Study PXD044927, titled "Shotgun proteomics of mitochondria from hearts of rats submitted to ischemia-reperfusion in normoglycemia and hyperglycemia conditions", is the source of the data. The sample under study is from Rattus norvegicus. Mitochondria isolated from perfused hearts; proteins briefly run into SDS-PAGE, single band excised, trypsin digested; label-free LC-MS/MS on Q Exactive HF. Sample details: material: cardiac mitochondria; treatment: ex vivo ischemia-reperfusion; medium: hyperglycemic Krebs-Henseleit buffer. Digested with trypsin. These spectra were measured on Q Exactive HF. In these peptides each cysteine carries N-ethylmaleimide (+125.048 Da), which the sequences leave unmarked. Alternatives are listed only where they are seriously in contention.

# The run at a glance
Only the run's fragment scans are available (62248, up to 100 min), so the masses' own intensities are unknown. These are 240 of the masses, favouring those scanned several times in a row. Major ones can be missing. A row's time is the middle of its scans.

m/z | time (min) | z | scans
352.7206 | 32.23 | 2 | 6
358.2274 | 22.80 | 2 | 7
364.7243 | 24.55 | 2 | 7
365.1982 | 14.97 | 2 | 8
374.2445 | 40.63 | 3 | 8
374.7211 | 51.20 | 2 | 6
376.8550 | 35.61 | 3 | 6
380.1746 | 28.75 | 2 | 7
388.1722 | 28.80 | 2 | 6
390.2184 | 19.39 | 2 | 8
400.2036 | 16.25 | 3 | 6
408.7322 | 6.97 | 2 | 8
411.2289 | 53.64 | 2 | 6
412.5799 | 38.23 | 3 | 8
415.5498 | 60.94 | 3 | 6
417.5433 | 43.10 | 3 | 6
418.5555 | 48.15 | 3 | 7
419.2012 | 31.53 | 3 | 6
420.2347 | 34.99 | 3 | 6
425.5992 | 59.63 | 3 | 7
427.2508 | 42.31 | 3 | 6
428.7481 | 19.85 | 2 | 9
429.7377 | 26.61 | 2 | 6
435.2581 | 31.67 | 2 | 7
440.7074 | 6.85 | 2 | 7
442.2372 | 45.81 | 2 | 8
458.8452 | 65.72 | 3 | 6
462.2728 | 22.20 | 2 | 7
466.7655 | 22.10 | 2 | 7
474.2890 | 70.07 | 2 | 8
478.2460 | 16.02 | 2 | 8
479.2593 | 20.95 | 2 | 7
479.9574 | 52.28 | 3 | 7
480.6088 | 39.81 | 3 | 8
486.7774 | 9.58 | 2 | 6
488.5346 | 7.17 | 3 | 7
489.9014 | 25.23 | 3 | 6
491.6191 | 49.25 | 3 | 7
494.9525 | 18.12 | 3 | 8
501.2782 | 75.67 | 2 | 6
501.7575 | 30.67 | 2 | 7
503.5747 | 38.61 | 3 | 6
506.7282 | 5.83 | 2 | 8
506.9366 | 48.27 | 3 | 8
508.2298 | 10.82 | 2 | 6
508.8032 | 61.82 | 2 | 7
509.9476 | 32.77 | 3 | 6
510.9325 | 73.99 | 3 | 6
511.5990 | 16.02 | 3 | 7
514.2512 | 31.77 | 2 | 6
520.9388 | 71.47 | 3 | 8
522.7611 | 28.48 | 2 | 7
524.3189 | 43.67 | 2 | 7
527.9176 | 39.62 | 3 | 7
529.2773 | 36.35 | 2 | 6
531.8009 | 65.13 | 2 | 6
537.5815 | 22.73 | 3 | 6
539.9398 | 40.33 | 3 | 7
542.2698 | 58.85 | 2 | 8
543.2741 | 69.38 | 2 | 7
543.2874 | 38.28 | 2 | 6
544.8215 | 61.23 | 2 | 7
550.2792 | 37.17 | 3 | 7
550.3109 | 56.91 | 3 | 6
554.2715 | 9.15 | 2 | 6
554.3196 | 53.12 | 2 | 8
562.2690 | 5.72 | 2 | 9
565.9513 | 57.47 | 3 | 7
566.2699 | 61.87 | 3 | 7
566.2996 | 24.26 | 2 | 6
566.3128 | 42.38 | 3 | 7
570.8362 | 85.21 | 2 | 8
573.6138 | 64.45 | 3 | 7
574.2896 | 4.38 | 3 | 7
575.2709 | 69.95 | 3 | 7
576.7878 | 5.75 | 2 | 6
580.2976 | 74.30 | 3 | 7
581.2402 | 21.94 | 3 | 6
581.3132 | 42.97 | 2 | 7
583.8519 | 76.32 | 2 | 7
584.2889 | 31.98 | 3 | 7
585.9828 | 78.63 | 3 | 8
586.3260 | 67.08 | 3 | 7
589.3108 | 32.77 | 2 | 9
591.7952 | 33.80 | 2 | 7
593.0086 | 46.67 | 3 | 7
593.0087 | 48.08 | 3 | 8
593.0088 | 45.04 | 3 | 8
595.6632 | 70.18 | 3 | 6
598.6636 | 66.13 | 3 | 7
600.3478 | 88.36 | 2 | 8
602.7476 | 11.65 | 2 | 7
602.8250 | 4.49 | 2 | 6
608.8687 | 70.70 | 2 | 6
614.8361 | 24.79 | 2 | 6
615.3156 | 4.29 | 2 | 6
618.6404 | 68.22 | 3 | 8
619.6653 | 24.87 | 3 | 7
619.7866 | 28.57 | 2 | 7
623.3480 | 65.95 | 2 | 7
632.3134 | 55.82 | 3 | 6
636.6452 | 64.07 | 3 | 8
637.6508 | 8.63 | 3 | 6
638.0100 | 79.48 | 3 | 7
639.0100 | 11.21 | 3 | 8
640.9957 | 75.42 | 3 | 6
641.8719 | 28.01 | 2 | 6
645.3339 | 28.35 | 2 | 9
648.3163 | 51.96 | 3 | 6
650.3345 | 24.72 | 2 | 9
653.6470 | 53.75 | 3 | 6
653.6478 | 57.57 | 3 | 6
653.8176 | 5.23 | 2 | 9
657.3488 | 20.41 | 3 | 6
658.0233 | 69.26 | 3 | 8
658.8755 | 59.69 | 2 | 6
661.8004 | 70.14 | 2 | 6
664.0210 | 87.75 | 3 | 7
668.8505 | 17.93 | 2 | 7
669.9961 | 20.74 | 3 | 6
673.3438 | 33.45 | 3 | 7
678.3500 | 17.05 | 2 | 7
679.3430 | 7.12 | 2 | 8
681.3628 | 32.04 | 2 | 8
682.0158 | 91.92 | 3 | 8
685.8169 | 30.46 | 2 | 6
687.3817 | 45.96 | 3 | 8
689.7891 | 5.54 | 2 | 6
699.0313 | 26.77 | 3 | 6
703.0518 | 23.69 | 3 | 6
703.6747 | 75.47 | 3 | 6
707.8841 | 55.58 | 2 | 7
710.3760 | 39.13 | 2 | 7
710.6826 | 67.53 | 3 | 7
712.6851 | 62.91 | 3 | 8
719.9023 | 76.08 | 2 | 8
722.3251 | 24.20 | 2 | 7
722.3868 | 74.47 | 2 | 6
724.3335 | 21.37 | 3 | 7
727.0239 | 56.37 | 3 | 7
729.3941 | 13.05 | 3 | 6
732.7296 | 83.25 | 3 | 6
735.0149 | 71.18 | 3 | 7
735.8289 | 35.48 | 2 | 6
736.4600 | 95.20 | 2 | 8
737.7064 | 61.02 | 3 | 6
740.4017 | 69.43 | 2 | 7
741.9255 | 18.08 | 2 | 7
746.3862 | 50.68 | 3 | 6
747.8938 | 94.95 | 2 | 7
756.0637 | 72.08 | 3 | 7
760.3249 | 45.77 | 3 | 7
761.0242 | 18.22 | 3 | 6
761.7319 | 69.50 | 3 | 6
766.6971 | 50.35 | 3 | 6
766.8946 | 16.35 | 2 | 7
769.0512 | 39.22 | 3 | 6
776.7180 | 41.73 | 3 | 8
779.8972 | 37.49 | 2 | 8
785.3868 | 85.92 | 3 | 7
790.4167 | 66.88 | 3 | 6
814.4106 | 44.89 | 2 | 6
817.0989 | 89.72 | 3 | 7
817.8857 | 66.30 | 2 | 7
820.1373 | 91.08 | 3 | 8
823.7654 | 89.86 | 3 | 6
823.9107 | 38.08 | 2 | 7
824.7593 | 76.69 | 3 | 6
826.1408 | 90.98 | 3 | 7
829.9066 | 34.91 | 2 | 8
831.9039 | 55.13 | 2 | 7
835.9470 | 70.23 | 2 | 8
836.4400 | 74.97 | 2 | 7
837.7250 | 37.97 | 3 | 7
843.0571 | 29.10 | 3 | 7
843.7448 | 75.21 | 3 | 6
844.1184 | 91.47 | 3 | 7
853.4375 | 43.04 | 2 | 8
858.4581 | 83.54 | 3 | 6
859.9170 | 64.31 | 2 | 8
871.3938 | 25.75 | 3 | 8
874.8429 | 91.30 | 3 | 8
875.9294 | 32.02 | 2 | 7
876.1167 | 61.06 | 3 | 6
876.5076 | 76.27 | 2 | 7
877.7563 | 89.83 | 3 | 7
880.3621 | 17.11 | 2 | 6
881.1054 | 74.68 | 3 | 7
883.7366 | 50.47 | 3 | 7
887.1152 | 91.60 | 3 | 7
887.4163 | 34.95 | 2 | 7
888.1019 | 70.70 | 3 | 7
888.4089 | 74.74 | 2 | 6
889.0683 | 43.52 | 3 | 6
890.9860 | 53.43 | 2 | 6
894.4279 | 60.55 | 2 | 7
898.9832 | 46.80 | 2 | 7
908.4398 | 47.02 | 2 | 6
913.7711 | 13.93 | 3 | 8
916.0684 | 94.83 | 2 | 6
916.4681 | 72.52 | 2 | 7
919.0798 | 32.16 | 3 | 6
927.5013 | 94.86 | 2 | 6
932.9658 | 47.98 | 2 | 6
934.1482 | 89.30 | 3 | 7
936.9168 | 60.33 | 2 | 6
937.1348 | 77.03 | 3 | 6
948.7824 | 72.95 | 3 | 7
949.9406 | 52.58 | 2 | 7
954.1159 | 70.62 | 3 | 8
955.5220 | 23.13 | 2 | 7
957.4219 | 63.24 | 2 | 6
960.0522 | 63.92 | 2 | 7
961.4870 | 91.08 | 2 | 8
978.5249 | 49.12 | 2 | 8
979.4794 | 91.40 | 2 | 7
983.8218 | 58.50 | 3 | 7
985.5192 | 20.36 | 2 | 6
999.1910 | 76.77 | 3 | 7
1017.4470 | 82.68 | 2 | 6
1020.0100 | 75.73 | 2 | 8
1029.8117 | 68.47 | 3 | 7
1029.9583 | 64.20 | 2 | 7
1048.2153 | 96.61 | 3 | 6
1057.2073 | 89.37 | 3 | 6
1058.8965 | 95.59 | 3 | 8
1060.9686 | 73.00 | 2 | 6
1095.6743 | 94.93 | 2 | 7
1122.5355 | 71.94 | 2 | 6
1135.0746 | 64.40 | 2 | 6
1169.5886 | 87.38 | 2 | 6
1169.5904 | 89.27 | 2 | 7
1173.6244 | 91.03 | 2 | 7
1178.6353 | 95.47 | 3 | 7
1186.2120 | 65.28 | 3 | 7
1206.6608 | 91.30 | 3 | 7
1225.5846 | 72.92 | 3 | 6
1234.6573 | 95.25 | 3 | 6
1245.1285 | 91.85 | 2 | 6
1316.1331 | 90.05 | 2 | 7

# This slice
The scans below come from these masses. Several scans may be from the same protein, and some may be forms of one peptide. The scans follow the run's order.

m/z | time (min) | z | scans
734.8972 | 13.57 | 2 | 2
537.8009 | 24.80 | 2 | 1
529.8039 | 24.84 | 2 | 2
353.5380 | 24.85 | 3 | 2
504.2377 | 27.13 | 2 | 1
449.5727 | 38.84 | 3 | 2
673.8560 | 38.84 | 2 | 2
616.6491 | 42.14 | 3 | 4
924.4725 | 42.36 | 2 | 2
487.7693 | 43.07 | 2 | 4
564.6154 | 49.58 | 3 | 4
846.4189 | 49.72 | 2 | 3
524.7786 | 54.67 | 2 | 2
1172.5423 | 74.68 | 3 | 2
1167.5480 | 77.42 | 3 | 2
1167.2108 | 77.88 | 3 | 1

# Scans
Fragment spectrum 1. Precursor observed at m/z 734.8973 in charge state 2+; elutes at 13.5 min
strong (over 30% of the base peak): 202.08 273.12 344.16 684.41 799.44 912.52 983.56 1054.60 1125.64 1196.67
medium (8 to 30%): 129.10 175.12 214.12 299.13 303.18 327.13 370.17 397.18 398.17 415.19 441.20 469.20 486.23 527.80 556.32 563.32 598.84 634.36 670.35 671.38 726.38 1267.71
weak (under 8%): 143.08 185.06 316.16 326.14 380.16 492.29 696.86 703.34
Peak annotations: no ion series assigned
Candidates: no peptide assigned

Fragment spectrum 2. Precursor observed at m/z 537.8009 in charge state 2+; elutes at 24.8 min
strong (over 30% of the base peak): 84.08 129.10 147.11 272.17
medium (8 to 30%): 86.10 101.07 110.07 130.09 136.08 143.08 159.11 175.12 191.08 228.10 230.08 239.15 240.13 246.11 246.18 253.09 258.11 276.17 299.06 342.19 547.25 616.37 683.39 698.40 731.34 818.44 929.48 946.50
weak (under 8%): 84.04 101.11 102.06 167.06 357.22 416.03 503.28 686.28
Peak annotations: [(129.10, "y1-H2O"), (84.08, "immonium K-NH3"), (147.11, "y1"), (130.09, "y1-NH3"), (86.10, "immonium L/I"), (246.18, "y2"), (818.44, "y6"), (101.07, "immonium Q"), (616.37, "y5"), (239.15, "b2-H2O"), (240.13, "b2-NH3"), (946.50, "y7"), (101.11, "a1"), (84.04, "immonium E-H2O"), (102.06, "immonium E"), (503.28, "y4"), (357.22, "y3-H2O")]
Candidates:
* KQW(ox)LQEVK (fairly high)
Source protein: Aspartate aminotransferase, mitochondrial (Got2, P00507)

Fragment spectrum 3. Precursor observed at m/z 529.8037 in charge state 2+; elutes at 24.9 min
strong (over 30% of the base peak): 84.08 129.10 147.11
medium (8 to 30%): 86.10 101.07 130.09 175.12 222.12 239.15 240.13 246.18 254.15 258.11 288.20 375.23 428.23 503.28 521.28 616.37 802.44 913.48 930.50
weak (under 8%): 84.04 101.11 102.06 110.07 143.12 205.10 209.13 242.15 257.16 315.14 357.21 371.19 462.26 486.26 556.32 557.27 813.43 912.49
Compared with scan 2, this peptide measures about 15.99 Da lighter. Recurring here: scan 2's y1, y2, y4 and y5. Moved by the same mass: scan 2's y6 to 802.44, y7 to 930.50.
Peak annotations: [(129.10, "y1-H2O"), (84.08, "immonium K-NH3"), (147.11, "y1"), (802.44, "y6"), (246.18, "y2"), (86.10, "immonium L/I"), (130.09, "y1-NH3"), (240.13, "b2-NH3"), (101.07, "immonium Q"), (239.15, "b2-H2O"), (616.37, "y5"), (930.50, "y7"), (913.48, "y7-NH3"), (428.23, "internal QWL"), (503.28, "y4"), (375.23, "y3"), (101.11, "a1"), (102.06, "immonium E"), (813.43, "b6"), (84.04, "immonium E-H2O"), (257.16, "b2"), (557.27, "internal WLQE"), (357.21, "y3-H2O"), (486.26, "y4-NH3"), (371.19, "internal LQE"), (912.49, "b7"), (556.32, "b4")]
Candidates:
* KQWLQEVK (high)
Source protein: Aspartate aminotransferase, mitochondrial (Got2, P00507)

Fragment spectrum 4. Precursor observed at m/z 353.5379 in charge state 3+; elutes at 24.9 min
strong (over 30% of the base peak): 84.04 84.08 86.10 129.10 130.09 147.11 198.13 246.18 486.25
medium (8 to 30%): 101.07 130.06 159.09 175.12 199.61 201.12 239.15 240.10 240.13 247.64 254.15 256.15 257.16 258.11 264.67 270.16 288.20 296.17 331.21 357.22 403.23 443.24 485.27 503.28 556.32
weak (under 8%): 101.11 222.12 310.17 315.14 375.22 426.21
Same neutral mass as scan 3, at another charge and at about the same time. The peaks in common include that scan's b2, b4, y1, y2, y3 and y4.
Peak annotations: [(86.10, "immonium L/I"), (84.08, "immonium K-NH3"), (129.10, "y1-H2O"), (147.11, "y1"), (130.09, "y1-NH3"), (486.25, "y4-NH3"), (84.04, "immonium E-H2O"), (246.18, "y2"), (101.07, "immonium Q"), (357.22, "y3-H2O"), (443.24, "b3"), (240.13, "b2-NH3"), (257.16, "b2"), (239.15, "b2-H2O"), (159.09, "immonium W"), (258.11, "internal QE"), (485.27, "y4-H2O"), (240.10, "internal QE-H2O"), (556.32, "b4"), (503.28, "y4"), (315.14, "internal QW"), (222.12, "b3^2+"), (426.21, "b3-NH3"), (101.11, "a1"), (375.22, "y3")]
Candidates:
* KQWLQEVK (high)
Source protein: Aspartate aminotransferase, mitochondrial (Got2, P00507)

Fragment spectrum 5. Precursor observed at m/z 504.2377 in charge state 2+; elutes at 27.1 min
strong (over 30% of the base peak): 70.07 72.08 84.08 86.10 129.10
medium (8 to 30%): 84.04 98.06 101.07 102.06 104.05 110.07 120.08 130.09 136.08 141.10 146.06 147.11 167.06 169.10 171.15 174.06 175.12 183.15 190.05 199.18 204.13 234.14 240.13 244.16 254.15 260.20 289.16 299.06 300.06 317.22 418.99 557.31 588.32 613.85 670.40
Peak annotations: [(86.10, "immonium L/I"), (129.10, "y1-H2O"), (84.08, "immonium K-NH3"), (147.11, "y1"), (146.06, "a1"), (234.14, "y2"), (102.06, "immonium E"), (104.05, "immonium M"), (130.09, "y1-NH3"), (174.06, "b1"), (84.04, "immonium E-H2O")]
Candidates:
* (ac)-MEDIKDSK (medium)
Source protein: Ectonucleoside triphosphate diphosphohydrolase 1 (Entpd1, P97687), if the peptide is right

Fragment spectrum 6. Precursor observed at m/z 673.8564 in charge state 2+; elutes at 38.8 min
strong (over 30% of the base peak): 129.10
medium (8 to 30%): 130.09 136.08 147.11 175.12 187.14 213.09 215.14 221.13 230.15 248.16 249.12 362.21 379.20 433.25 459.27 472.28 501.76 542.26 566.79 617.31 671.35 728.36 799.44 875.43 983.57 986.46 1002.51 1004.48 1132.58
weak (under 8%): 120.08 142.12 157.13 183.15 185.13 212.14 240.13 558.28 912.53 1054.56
Peak annotations: [(129.10, "y1-H2O"), (1004.48, "y8"), (875.43, "y7"), (248.16, "y2"), (147.11, "y1"), (230.15, "y2-H2O"), (566.79, "y9^2+"), (187.14, "a2"), (728.36, "y6"), (379.20, "y3"), (542.26, "y4"), (136.08, "immonium Y"), (986.46, "y8-H2O"), (617.31, "y10^2+"), (472.28, "b4"), (130.09, "y1-NH3"), (1132.58, "y9"), (215.14, "b2"), (558.28, "y9-NH3^2+"), (120.08, "immonium F")]
Candidates:
* LTKEFSVYMTK (high)
Source protein: Aspartate aminotransferase, mitochondrial (Got2, P00507)

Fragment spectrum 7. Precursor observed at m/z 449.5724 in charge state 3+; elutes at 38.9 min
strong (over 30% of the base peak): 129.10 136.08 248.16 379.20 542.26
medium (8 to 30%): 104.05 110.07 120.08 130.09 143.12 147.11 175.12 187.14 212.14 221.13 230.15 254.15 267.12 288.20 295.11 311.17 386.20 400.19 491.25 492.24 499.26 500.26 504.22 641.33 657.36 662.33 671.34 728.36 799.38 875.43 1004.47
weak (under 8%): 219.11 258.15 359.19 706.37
The same neutral mass as scan 6, in a different charge state and at about the same time. The peaks in common include that scan's y1, y2, y3, y4, y6, y7 and y8.
Peak annotations: [(129.10, "y1-H2O"), (248.16, "y2"), (136.08, "immonium Y"), (542.26, "y4"), (379.20, "y3"), (147.11, "y1"), (230.15, "y2-H2O"), (120.08, "immonium F"), (1004.47, "y8"), (267.12, "internal YM-CO"), (130.09, "y1-NH3"), (187.14, "a2"), (641.33, "y5"), (104.05, "immonium M"), (728.36, "y6"), (492.24, "internal KEFS"), (875.43, "y7"), (295.11, "internal YM"), (706.37, "b6"), (359.19, "internal TKE")]
Candidates:
* LTKEFSVYMTK (high)
Source protein: Aspartate aminotransferase, mitochondrial (Got2, P00507)

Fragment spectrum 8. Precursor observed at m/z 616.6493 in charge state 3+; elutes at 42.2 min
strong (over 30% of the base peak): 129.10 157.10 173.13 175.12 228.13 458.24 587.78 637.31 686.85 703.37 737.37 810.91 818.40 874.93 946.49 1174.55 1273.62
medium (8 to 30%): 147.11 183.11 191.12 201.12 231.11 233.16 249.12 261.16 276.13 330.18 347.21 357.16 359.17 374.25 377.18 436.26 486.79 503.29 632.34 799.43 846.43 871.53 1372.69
Peak annotations: [(157.10, "b2"), (1174.55, "y9"), (818.40, "y7"), (129.10, "a2"), (1273.62, "y10"), (874.93, "y15^2+"), (637.31, "y10^2+"), (737.37, "y12^2+"), (228.13, "b3"), (703.37, "y6"), (175.12, "y1"), (587.78, "y9^2+"), (946.49, "y8"), (810.91, "y13^2+"), (686.85, "y11^2+"), (173.13, "internal TV-CO"), (458.24, "b5-H2O"), (201.12, "internal TV"), (846.43, "y14^2+"), (231.11, "internal FT-H2O"), (183.11, "internal TV-H2O"), (503.29, "y4"), (632.34, "y5"), (374.25, "y3"), (249.12, "internal FT"), (357.16, "internal CK"), (276.13, "internal GAF"), (1372.69, "y11"), (377.18, "internal GAFT")]
Candidates:
* VGAFTVVCKDAEEAKR (high)
Source protein: Aspartate aminotransferase, mitochondrial (Got2, P00507)

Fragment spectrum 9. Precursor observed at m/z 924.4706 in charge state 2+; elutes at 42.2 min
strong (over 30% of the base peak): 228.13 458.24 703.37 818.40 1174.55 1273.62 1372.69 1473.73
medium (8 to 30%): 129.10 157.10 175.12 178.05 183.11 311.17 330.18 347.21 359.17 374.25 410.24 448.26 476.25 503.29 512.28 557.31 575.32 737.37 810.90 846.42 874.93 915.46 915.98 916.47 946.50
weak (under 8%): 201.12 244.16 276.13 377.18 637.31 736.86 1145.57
Same neutral mass as scan 8, at another charge and at about the same time. The peaks in common include that scan's y9, y10, y10^2+, y11, y12^2+, y13^2+, y14^2+ and y15^2+.
Peak annotations: [(1273.62, "y10"), (1174.55, "y9"), (1372.69, "y11"), (458.24, "b5-H2O"), (228.13, "b3"), (1473.73, "y12"), (703.37, "y6"), (818.40, "y7"), (175.12, "y1"), (946.50, "y8"), (557.31, "b6-H2O"), (476.25, "b5"), (810.90, "y13^2+"), (575.32, "b6"), (737.37, "y12^2+"), (157.10, "b2"), (503.29, "y4"), (129.10, "a2"), (374.25, "y3"), (874.93, "y15^2+"), (915.46, "prec-H2O^2+"), (846.42, "y14^2+"), (183.11, "internal TV-H2O"), (448.26, "a5"), (276.13, "internal GAF"), (637.31, "y10^2+"), (201.12, "internal TV"), (1145.57, "b10"), (377.18, "internal GAFT")]
Candidates:
* VGAFTVVCKDAEEAKR (high)
Source protein: Aspartate aminotransferase, mitochondrial (Got2, P00507)

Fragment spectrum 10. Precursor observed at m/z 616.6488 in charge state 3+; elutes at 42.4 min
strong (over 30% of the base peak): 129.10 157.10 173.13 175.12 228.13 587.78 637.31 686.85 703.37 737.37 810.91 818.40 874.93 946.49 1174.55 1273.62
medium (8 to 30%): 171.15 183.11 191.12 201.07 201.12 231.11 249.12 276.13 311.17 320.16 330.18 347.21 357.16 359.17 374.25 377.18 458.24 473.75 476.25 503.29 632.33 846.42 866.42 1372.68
The same precursor as scan 8 and at about the same time. Shared peaks include scan 8's y10, y10^2+, y11, y11^2+, y12^2+, y13^2+, y14^2+ and y15^2+.
Peak annotations: [(157.10, "b2"), (1174.55, "y9"), (1273.62, "y10"), (874.93, "y15^2+"), (818.40, "y7"), (637.31, "y10^2+"), (587.78, "y9^2+"), (228.13, "b3"), (129.10, "a2"), (737.37, "y12^2+"), (175.12, "y1"), (946.49, "y8"), (810.91, "y13^2+"), (703.37, "y6"), (686.85, "y11^2+"), (173.13, "internal TV-CO"), (458.24, "b5-H2O"), (846.42, "y14^2+"), (201.12, "internal TV"), (503.29, "y4"), (357.16, "internal CK"), (374.25, "y3"), (231.11, "internal FT-H2O"), (183.11, "internal TV-H2O"), (377.18, "internal GAFT"), (276.13, "internal GAF"), (249.12, "internal FT"), (632.33, "y5"), (866.42, "y15-NH3^2+"), (1372.68, "y11"), (320.16, "internal AFT"), (473.75, "y8^2+"), (476.25, "b5")]
Candidates:
* VGAFTVVCKDAEEAKR (high)
Source protein: Aspartate aminotransferase, mitochondrial (Got2, P00507)

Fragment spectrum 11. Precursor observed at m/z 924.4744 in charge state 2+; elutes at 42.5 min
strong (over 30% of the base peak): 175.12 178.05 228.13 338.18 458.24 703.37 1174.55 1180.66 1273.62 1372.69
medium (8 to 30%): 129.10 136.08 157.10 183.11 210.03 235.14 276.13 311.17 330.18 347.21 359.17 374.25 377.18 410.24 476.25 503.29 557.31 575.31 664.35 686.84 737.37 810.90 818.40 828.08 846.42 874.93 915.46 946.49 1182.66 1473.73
The same precursor as scan 9 and at about the same time. Recurring here: that scan's y9, y10, y11, y12, y12^2+, y13^2+, y14^2+ and y15^2+.
Peak annotations: [(1273.62, "y10"), (1174.55, "y9"), (175.12, "y1"), (1372.69, "y11"), (703.37, "y6"), (458.24, "b5-H2O"), (228.13, "b3"), (1473.73, "y12"), (557.31, "b6-H2O"), (946.49, "y8"), (818.40, "y7"), (157.10, "b2"), (915.46, "prec-H2O^2+"), (476.25, "b5"), (129.10, "a2"), (737.37, "y12^2+"), (374.25, "y3"), (810.90, "y13^2+"), (874.93, "y15^2+"), (503.29, "y4"), (846.42, "y14^2+"), (575.31, "b6"), (686.84, "y11^2+"), (377.18, "internal GAFT"), (276.13, "internal GAF")]
Candidates:
* VGAFTVVCKDAEEAKR (high)
Source protein: Aspartate aminotransferase, mitochondrial (Got2, P00507)

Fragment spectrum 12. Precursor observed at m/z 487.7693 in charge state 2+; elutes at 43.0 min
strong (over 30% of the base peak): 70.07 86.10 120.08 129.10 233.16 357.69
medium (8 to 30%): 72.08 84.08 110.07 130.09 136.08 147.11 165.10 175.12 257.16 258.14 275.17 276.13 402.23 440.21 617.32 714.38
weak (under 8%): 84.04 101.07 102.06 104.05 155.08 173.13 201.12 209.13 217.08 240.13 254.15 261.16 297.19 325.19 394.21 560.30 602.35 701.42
Peak annotations: [(86.10, "immonium L/I"), (120.08, "immonium F"), (233.16, "a2"), (70.07, "immonium P"), (129.10, "y1-H2O"), (357.69, "y7^2+"), (714.38, "y7"), (440.21, "internal PGGLD"), (84.08, "immonium K-NH3"), (147.11, "y1"), (275.17, "y2"), (617.32, "y6"), (258.14, "y2-NH3"), (130.09, "y1-NH3"), (257.16, "y2-H2O"), (261.16, "b2"), (155.08, "internal PG"), (84.04, "immonium Q-NH3"), (325.19, "internal PGGL"), (101.07, "immonium Q"), (560.30, "y5")]
Candidates:
* LFPGGLDQK (high)
Source protein: Calreticulin (Calr, P18418)

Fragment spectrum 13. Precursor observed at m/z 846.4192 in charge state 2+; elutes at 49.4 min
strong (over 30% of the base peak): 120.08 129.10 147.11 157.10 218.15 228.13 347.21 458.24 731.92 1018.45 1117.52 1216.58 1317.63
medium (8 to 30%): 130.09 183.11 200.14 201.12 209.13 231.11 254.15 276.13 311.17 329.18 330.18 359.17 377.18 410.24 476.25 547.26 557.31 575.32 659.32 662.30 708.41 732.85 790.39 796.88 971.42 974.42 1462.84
Against scan 10, this peptide measures about 156.10 Da lighter. The peaks in common include scan 10's b2, b3 and b5. Shifted by that mass: that scan's y3 to 218.15 (y2 here), y7 to 662.30 (y6 here), y8 to 790.39 (y7 here), y9 to 1018.45 (y8 here), y10 to 1117.52 (y9 here).
Peak annotations: [(1117.52, "y9"), (1018.45, "y8"), (228.13, "b3"), (1317.63, "y11"), (218.15, "y2"), (129.10, "a2"), (458.24, "b5-H2O"), (157.10, "b2"), (147.11, "y1"), (120.08, "immonium F"), (557.31, "b6-H2O"), (662.30, "y6"), (476.25, "b5"), (130.09, "y1-NH3"), (796.88, "y14^2+"), (732.85, "y12^2+"), (659.32, "y11^2+"), (329.18, "y3-H2O"), (201.12, "y2-NH3"), (790.39, "y7"), (575.32, "b6"), (200.14, "a3"), (377.18, "internal GAFT"), (276.13, "internal GAF")]
Candidates:
* VGAFTVVCKDAEEAK (high)
Source protein: Aspartate aminotransferase, mitochondrial (Got2, P00507)

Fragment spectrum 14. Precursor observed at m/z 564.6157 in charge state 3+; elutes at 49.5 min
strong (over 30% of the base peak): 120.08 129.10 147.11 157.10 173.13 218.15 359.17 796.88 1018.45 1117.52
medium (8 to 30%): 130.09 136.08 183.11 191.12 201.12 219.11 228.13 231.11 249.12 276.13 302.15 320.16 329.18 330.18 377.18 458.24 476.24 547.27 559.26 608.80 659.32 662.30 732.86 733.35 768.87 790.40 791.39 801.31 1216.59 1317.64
Same neutral mass as scan 13, at another charge and at about the same time. The peaks in common include scan 13's y6, y7, y8, y9, y11, y11^2+, y12^2+ and y14^2+.
Peak annotations: [(157.10, "b2"), (120.08, "immonium F"), (1018.45, "y8"), (129.10, "a2"), (1117.52, "y9"), (218.15, "y2"), (796.88, "y14^2+"), (147.11, "y1"), (659.32, "y11^2+"), (458.24, "b5-H2O"), (790.40, "y7"), (228.13, "b3"), (377.18, "internal GAFT"), (231.11, "internal FT-H2O"), (1216.59, "b11"), (547.27, "y5"), (201.12, "y2-NH3"), (130.09, "y1-NH3"), (1317.64, "y11"), (733.35, "y12^2+ isotope"), (559.26, "y9^2+"), (191.12, "internal AF-CO"), (276.13, "internal GAF"), (662.30, "y6"), (249.12, "internal FT"), (732.86, "y12^2+"), (608.80, "b11^2+"), (320.16, "internal AFT"), (329.18, "y3-H2O"), (219.11, "internal AF"), (302.15, "internal AFT-H2O"), (476.24, "b5")]
Candidates:
* VGAFTVVCKDAEEAK (high)
Source protein: Aspartate aminotransferase, mitochondrial (Got2, P00507)

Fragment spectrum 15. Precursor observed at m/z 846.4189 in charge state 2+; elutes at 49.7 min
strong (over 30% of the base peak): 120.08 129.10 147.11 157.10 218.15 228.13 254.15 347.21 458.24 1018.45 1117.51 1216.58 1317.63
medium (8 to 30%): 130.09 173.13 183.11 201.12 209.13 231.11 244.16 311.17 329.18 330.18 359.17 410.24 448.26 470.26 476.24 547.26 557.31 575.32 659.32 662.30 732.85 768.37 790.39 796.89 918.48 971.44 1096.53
Same precursor as scan 13 and at about the same time. The peaks in common include that scan's y6, y7, y8, y9, y11, y11^2+, y12^2+ and y14^2+.
Peak annotations: [(1117.51, "y9"), (228.13, "b3"), (1018.45, "y8"), (129.10, "a2"), (1317.63, "y11"), (218.15, "y2"), (458.24, "b5-H2O"), (120.08, "immonium F"), (157.10, "b2"), (147.11, "y1"), (547.26, "y5"), (732.85, "y12^2+"), (557.31, "b6-H2O"), (476.24, "b5"), (662.30, "y6"), (329.18, "y3-H2O"), (790.39, "y7"), (130.09, "y1-NH3"), (796.89, "y14^2+"), (659.32, "y11^2+"), (575.32, "b6"), (201.12, "y2-NH3"), (768.37, "y13^2+"), (448.26, "a5")]
Candidates:
* VGAFTVVCKDAEEAK (high)
Source protein: Aspartate aminotransferase, mitochondrial (Got2, P00507)

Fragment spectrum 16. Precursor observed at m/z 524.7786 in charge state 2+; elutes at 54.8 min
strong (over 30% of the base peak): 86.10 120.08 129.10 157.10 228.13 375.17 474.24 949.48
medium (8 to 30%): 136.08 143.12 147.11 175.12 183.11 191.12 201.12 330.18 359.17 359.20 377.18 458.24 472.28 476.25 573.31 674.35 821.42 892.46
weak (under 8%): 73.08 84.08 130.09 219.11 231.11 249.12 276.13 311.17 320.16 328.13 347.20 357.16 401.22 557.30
Compared with scan 15, this peptide measures about 643.28 Da lighter. Recurring here: that scan's b2, b3, b5 and y1. Shifted by that mass: that scan's y8 to 375.17 (y2 here), y9 to 474.24 (y3 here), y11 to 674.35 (y5 here).
Peak annotations: [(157.10, "b2"), (375.17, "y2"), (120.08, "immonium F"), (474.24, "y3"), (949.48, "y8"), (129.10, "a2"), (228.13, "b3"), (674.35, "y5"), (458.24, "b5-H2O"), (821.42, "y6"), (573.31, "y4"), (147.11, "y1"), (191.12, "internal AF-CO"), (183.11, "internal TV-H2O"), (201.12, "internal TV"), (377.18, "internal GAFT"), (892.46, "y7"), (476.25, "b5"), (84.08, "immonium K-NH3"), (557.30, "b6-H2O"), (130.09, "y1-NH3"), (231.11, "internal FT-H2O"), (219.11, "internal AF"), (276.13, "internal GAF"), (249.12, "internal FT"), (320.16, "internal AFT"), (328.13, "internal VC"), (357.16, "y2-H2O")]
Candidates:
* VGAFTVVCK (high)
Source protein: Aspartate aminotransferase, mitochondrial (Got2, P00507)

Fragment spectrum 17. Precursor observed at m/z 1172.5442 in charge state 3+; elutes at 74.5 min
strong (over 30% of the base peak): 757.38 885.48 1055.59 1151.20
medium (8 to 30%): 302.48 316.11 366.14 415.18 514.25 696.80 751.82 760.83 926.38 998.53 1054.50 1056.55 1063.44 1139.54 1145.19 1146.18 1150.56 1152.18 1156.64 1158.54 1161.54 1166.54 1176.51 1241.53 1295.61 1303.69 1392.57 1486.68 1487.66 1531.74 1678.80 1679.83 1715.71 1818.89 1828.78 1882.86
Peak annotations: [(757.38, "y6"), (1055.59, "y9"), (1151.20, "prec-CH4SO^3+"), (885.48, "y7"), (1156.64, "y10"), (760.83, "b13^2+"), (1303.69, "y11"), (1392.57, "b12"), (1176.51, "b10"), (1166.54, "prec-H2O^3+"), (1678.80, "y13"), (926.38, "b8"), (1063.44, "b9"), (1531.74, "y12"), (751.82, "b13-H2O^2+"), (1161.54, "y19-H2O^2+"), (1882.86, "y15"), (1295.61, "y21^2+"), (1818.89, "y15-CH4SO"), (696.80, "b12^2+"), (514.25, "y4-NH3")]
Candidates:
* EGSSHNWQHITDQIGM(ox)FCFTGLKPEQVER (fairly high)
Source protein: Aspartate aminotransferase, mitochondrial (Got2, P00507)

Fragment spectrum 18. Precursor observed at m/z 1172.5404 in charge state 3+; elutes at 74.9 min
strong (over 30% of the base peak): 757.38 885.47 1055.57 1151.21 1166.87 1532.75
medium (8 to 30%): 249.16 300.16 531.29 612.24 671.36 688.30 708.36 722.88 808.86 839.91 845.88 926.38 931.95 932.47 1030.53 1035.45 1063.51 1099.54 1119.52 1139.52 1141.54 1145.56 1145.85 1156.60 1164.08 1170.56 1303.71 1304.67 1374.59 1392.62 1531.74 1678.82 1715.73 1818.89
The same precursor as scan 17 and at about the same time. Shared peaks include scan 17's b8, y6, y7, y9, y11, y12 and y13.
Peak annotations: [(757.38, "y6"), (1166.87, "prec-NH3^3+"), (1151.21, "prec-CH4SO^3+"), (1055.57, "y9"), (885.47, "y7"), (1532.75, "y12 isotope"), (1531.74, "y12"), (1818.89, "y15-CH4SO"), (1170.56, "y19^2+"), (1374.59, "b12-H2O"), (1678.82, "y13"), (839.91, "y13^2+"), (845.88, "b15^2+"), (612.24, "b6"), (926.38, "b8"), (1303.71, "y11"), (531.29, "y4"), (808.86, "b14-NH3^2+")]
Candidates:
* EGSSHNWQHITDQIGM(ox)FCFTGLKPEQVER (fairly high)
Source protein: Aspartate aminotransferase, mitochondrial (Got2, P00507)

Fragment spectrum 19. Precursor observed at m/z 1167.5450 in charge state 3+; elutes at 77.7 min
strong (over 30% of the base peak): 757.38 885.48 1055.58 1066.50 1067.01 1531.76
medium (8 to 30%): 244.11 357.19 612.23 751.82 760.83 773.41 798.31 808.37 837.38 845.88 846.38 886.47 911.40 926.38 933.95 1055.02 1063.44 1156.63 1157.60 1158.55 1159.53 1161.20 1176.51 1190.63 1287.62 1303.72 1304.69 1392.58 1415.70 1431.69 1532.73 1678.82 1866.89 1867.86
Peak annotations: [(757.38, "y6"), (1055.58, "y9"), (885.48, "y7"), (1531.76, "y12"), (1866.89, "y15"), (1156.63, "y10"), (846.38, "b15^2+ isotope"), (1161.20, "prec-H2O^3+"), (760.83, "b13^2+"), (1287.62, "y21^2+"), (1303.72, "y11"), (837.38, "b15-NH3^2+"), (1176.51, "b10"), (1678.82, "y13"), (751.82, "b13-H2O^2+"), (845.88, "b15^2+"), (926.38, "b8"), (911.40, "b16^2+"), (612.23, "b6"), (798.31, "b7"), (1063.44, "b9"), (808.37, "b14-H2O^2+"), (933.95, "y15^2+"), (1392.58, "b12")]
Candidates:
* EGSSHNWQHITDQIGMFCFTGLKPEQVER picked at isotope +1 (high)
Source protein: Aspartate aminotransferase, mitochondrial (Got2, P00507)

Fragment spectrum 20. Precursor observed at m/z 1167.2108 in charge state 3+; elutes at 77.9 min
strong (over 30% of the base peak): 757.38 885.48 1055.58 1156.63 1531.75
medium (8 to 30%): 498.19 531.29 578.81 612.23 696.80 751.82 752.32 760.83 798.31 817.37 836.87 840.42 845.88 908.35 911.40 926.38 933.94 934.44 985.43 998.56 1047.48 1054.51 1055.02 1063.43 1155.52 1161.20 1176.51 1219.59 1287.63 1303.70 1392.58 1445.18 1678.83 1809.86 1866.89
Relative to scan 18, this peptide measures about 15.99 Da lighter. Shared peaks include that scan's b15^2+, y4, y6, y7, y9, y11, y12 and y13.
Peak annotations: [(757.38, "y6"), (1055.58, "y9"), (885.48, "y7"), (1156.63, "y10"), (1531.75, "y12"), (1866.89, "y15"), (845.88, "b15^2+"), (1303.70, "y11"), (1161.20, "prec-H2O^3+"), (1678.83, "y13"), (760.83, "b13^2+"), (1063.43, "b9"), (1176.51, "b10"), (836.87, "b15-H2O^2+"), (752.32, "b13-NH3^2+"), (612.23, "b6"), (926.38, "b8"), (1392.58, "b12"), (751.82, "b13-H2O^2+"), (1287.63, "y21^2+"), (934.44, "y15^2+ isotope"), (798.31, "b7"), (696.80, "b12^2+"), (817.37, "b14^2+"), (911.40, "b16^2+"), (908.35, "b8-H2O"), (998.56, "y8"), (933.94, "y15^2+"), (531.29, "y4"), (578.81, "y10^2+"), (498.19, "b5"), (1054.51, "y17^2+"), (1809.86, "y14")]
Candidates:
* EGSSHNWQHITDQIGMFCFTGLKPEQVER (high)
Source protein: Aspartate aminotransferase, mitochondrial (Got2, P00507)

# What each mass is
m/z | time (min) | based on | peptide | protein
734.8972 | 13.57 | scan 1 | unlabelled | -
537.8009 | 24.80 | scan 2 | KQW(ox)LQEVK | Got2
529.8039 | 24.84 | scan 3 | KQWLQEVK | Got2
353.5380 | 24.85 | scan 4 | KQWLQEVK | Got2
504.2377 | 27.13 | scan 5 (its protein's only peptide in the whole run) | (ac)-MEDIKDSK (uncertain) | Entpd1, if the peptide is right (rests on one peptide)
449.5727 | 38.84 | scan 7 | LTKEFSVYMTK | Got2
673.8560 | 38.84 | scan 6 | LTKEFSVYMTK | Got2
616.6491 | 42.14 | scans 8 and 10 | VGAFTVVCKDAEEAKR | Got2
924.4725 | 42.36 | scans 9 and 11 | VGAFTVVCKDAEEAKR | Got2
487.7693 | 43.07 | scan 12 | LFPGGLDQK | Calr
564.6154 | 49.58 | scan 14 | VGAFTVVCKDAEEAK | Got2
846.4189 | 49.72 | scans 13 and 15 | VGAFTVVCKDAEEAK | Got2
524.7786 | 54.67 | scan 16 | VGAFTVVCK | Got2
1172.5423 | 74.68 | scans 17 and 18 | EGSSHNWQHITDQIGM(ox)FCFTGLKPEQVER | Got2
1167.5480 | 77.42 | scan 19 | EGSSHNWQHITDQIGMFCFTGLKPEQVER picked at isotope +1 | Got2
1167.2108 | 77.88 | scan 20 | EGSSHNWQHITDQIGMFCFTGLKPEQVER | Got2

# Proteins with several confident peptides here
- Scans 2, 3, 4, 6, 7, 8, 9, 10, 11, 13, 14, 15, 16, 17, 18, 19 and 20: 6 peptides of Aspartate aminotransferase, mitochondrial (Got2, P00507). These scans cover residues 288-303, 338-345 and 365-404 of its 430 residues.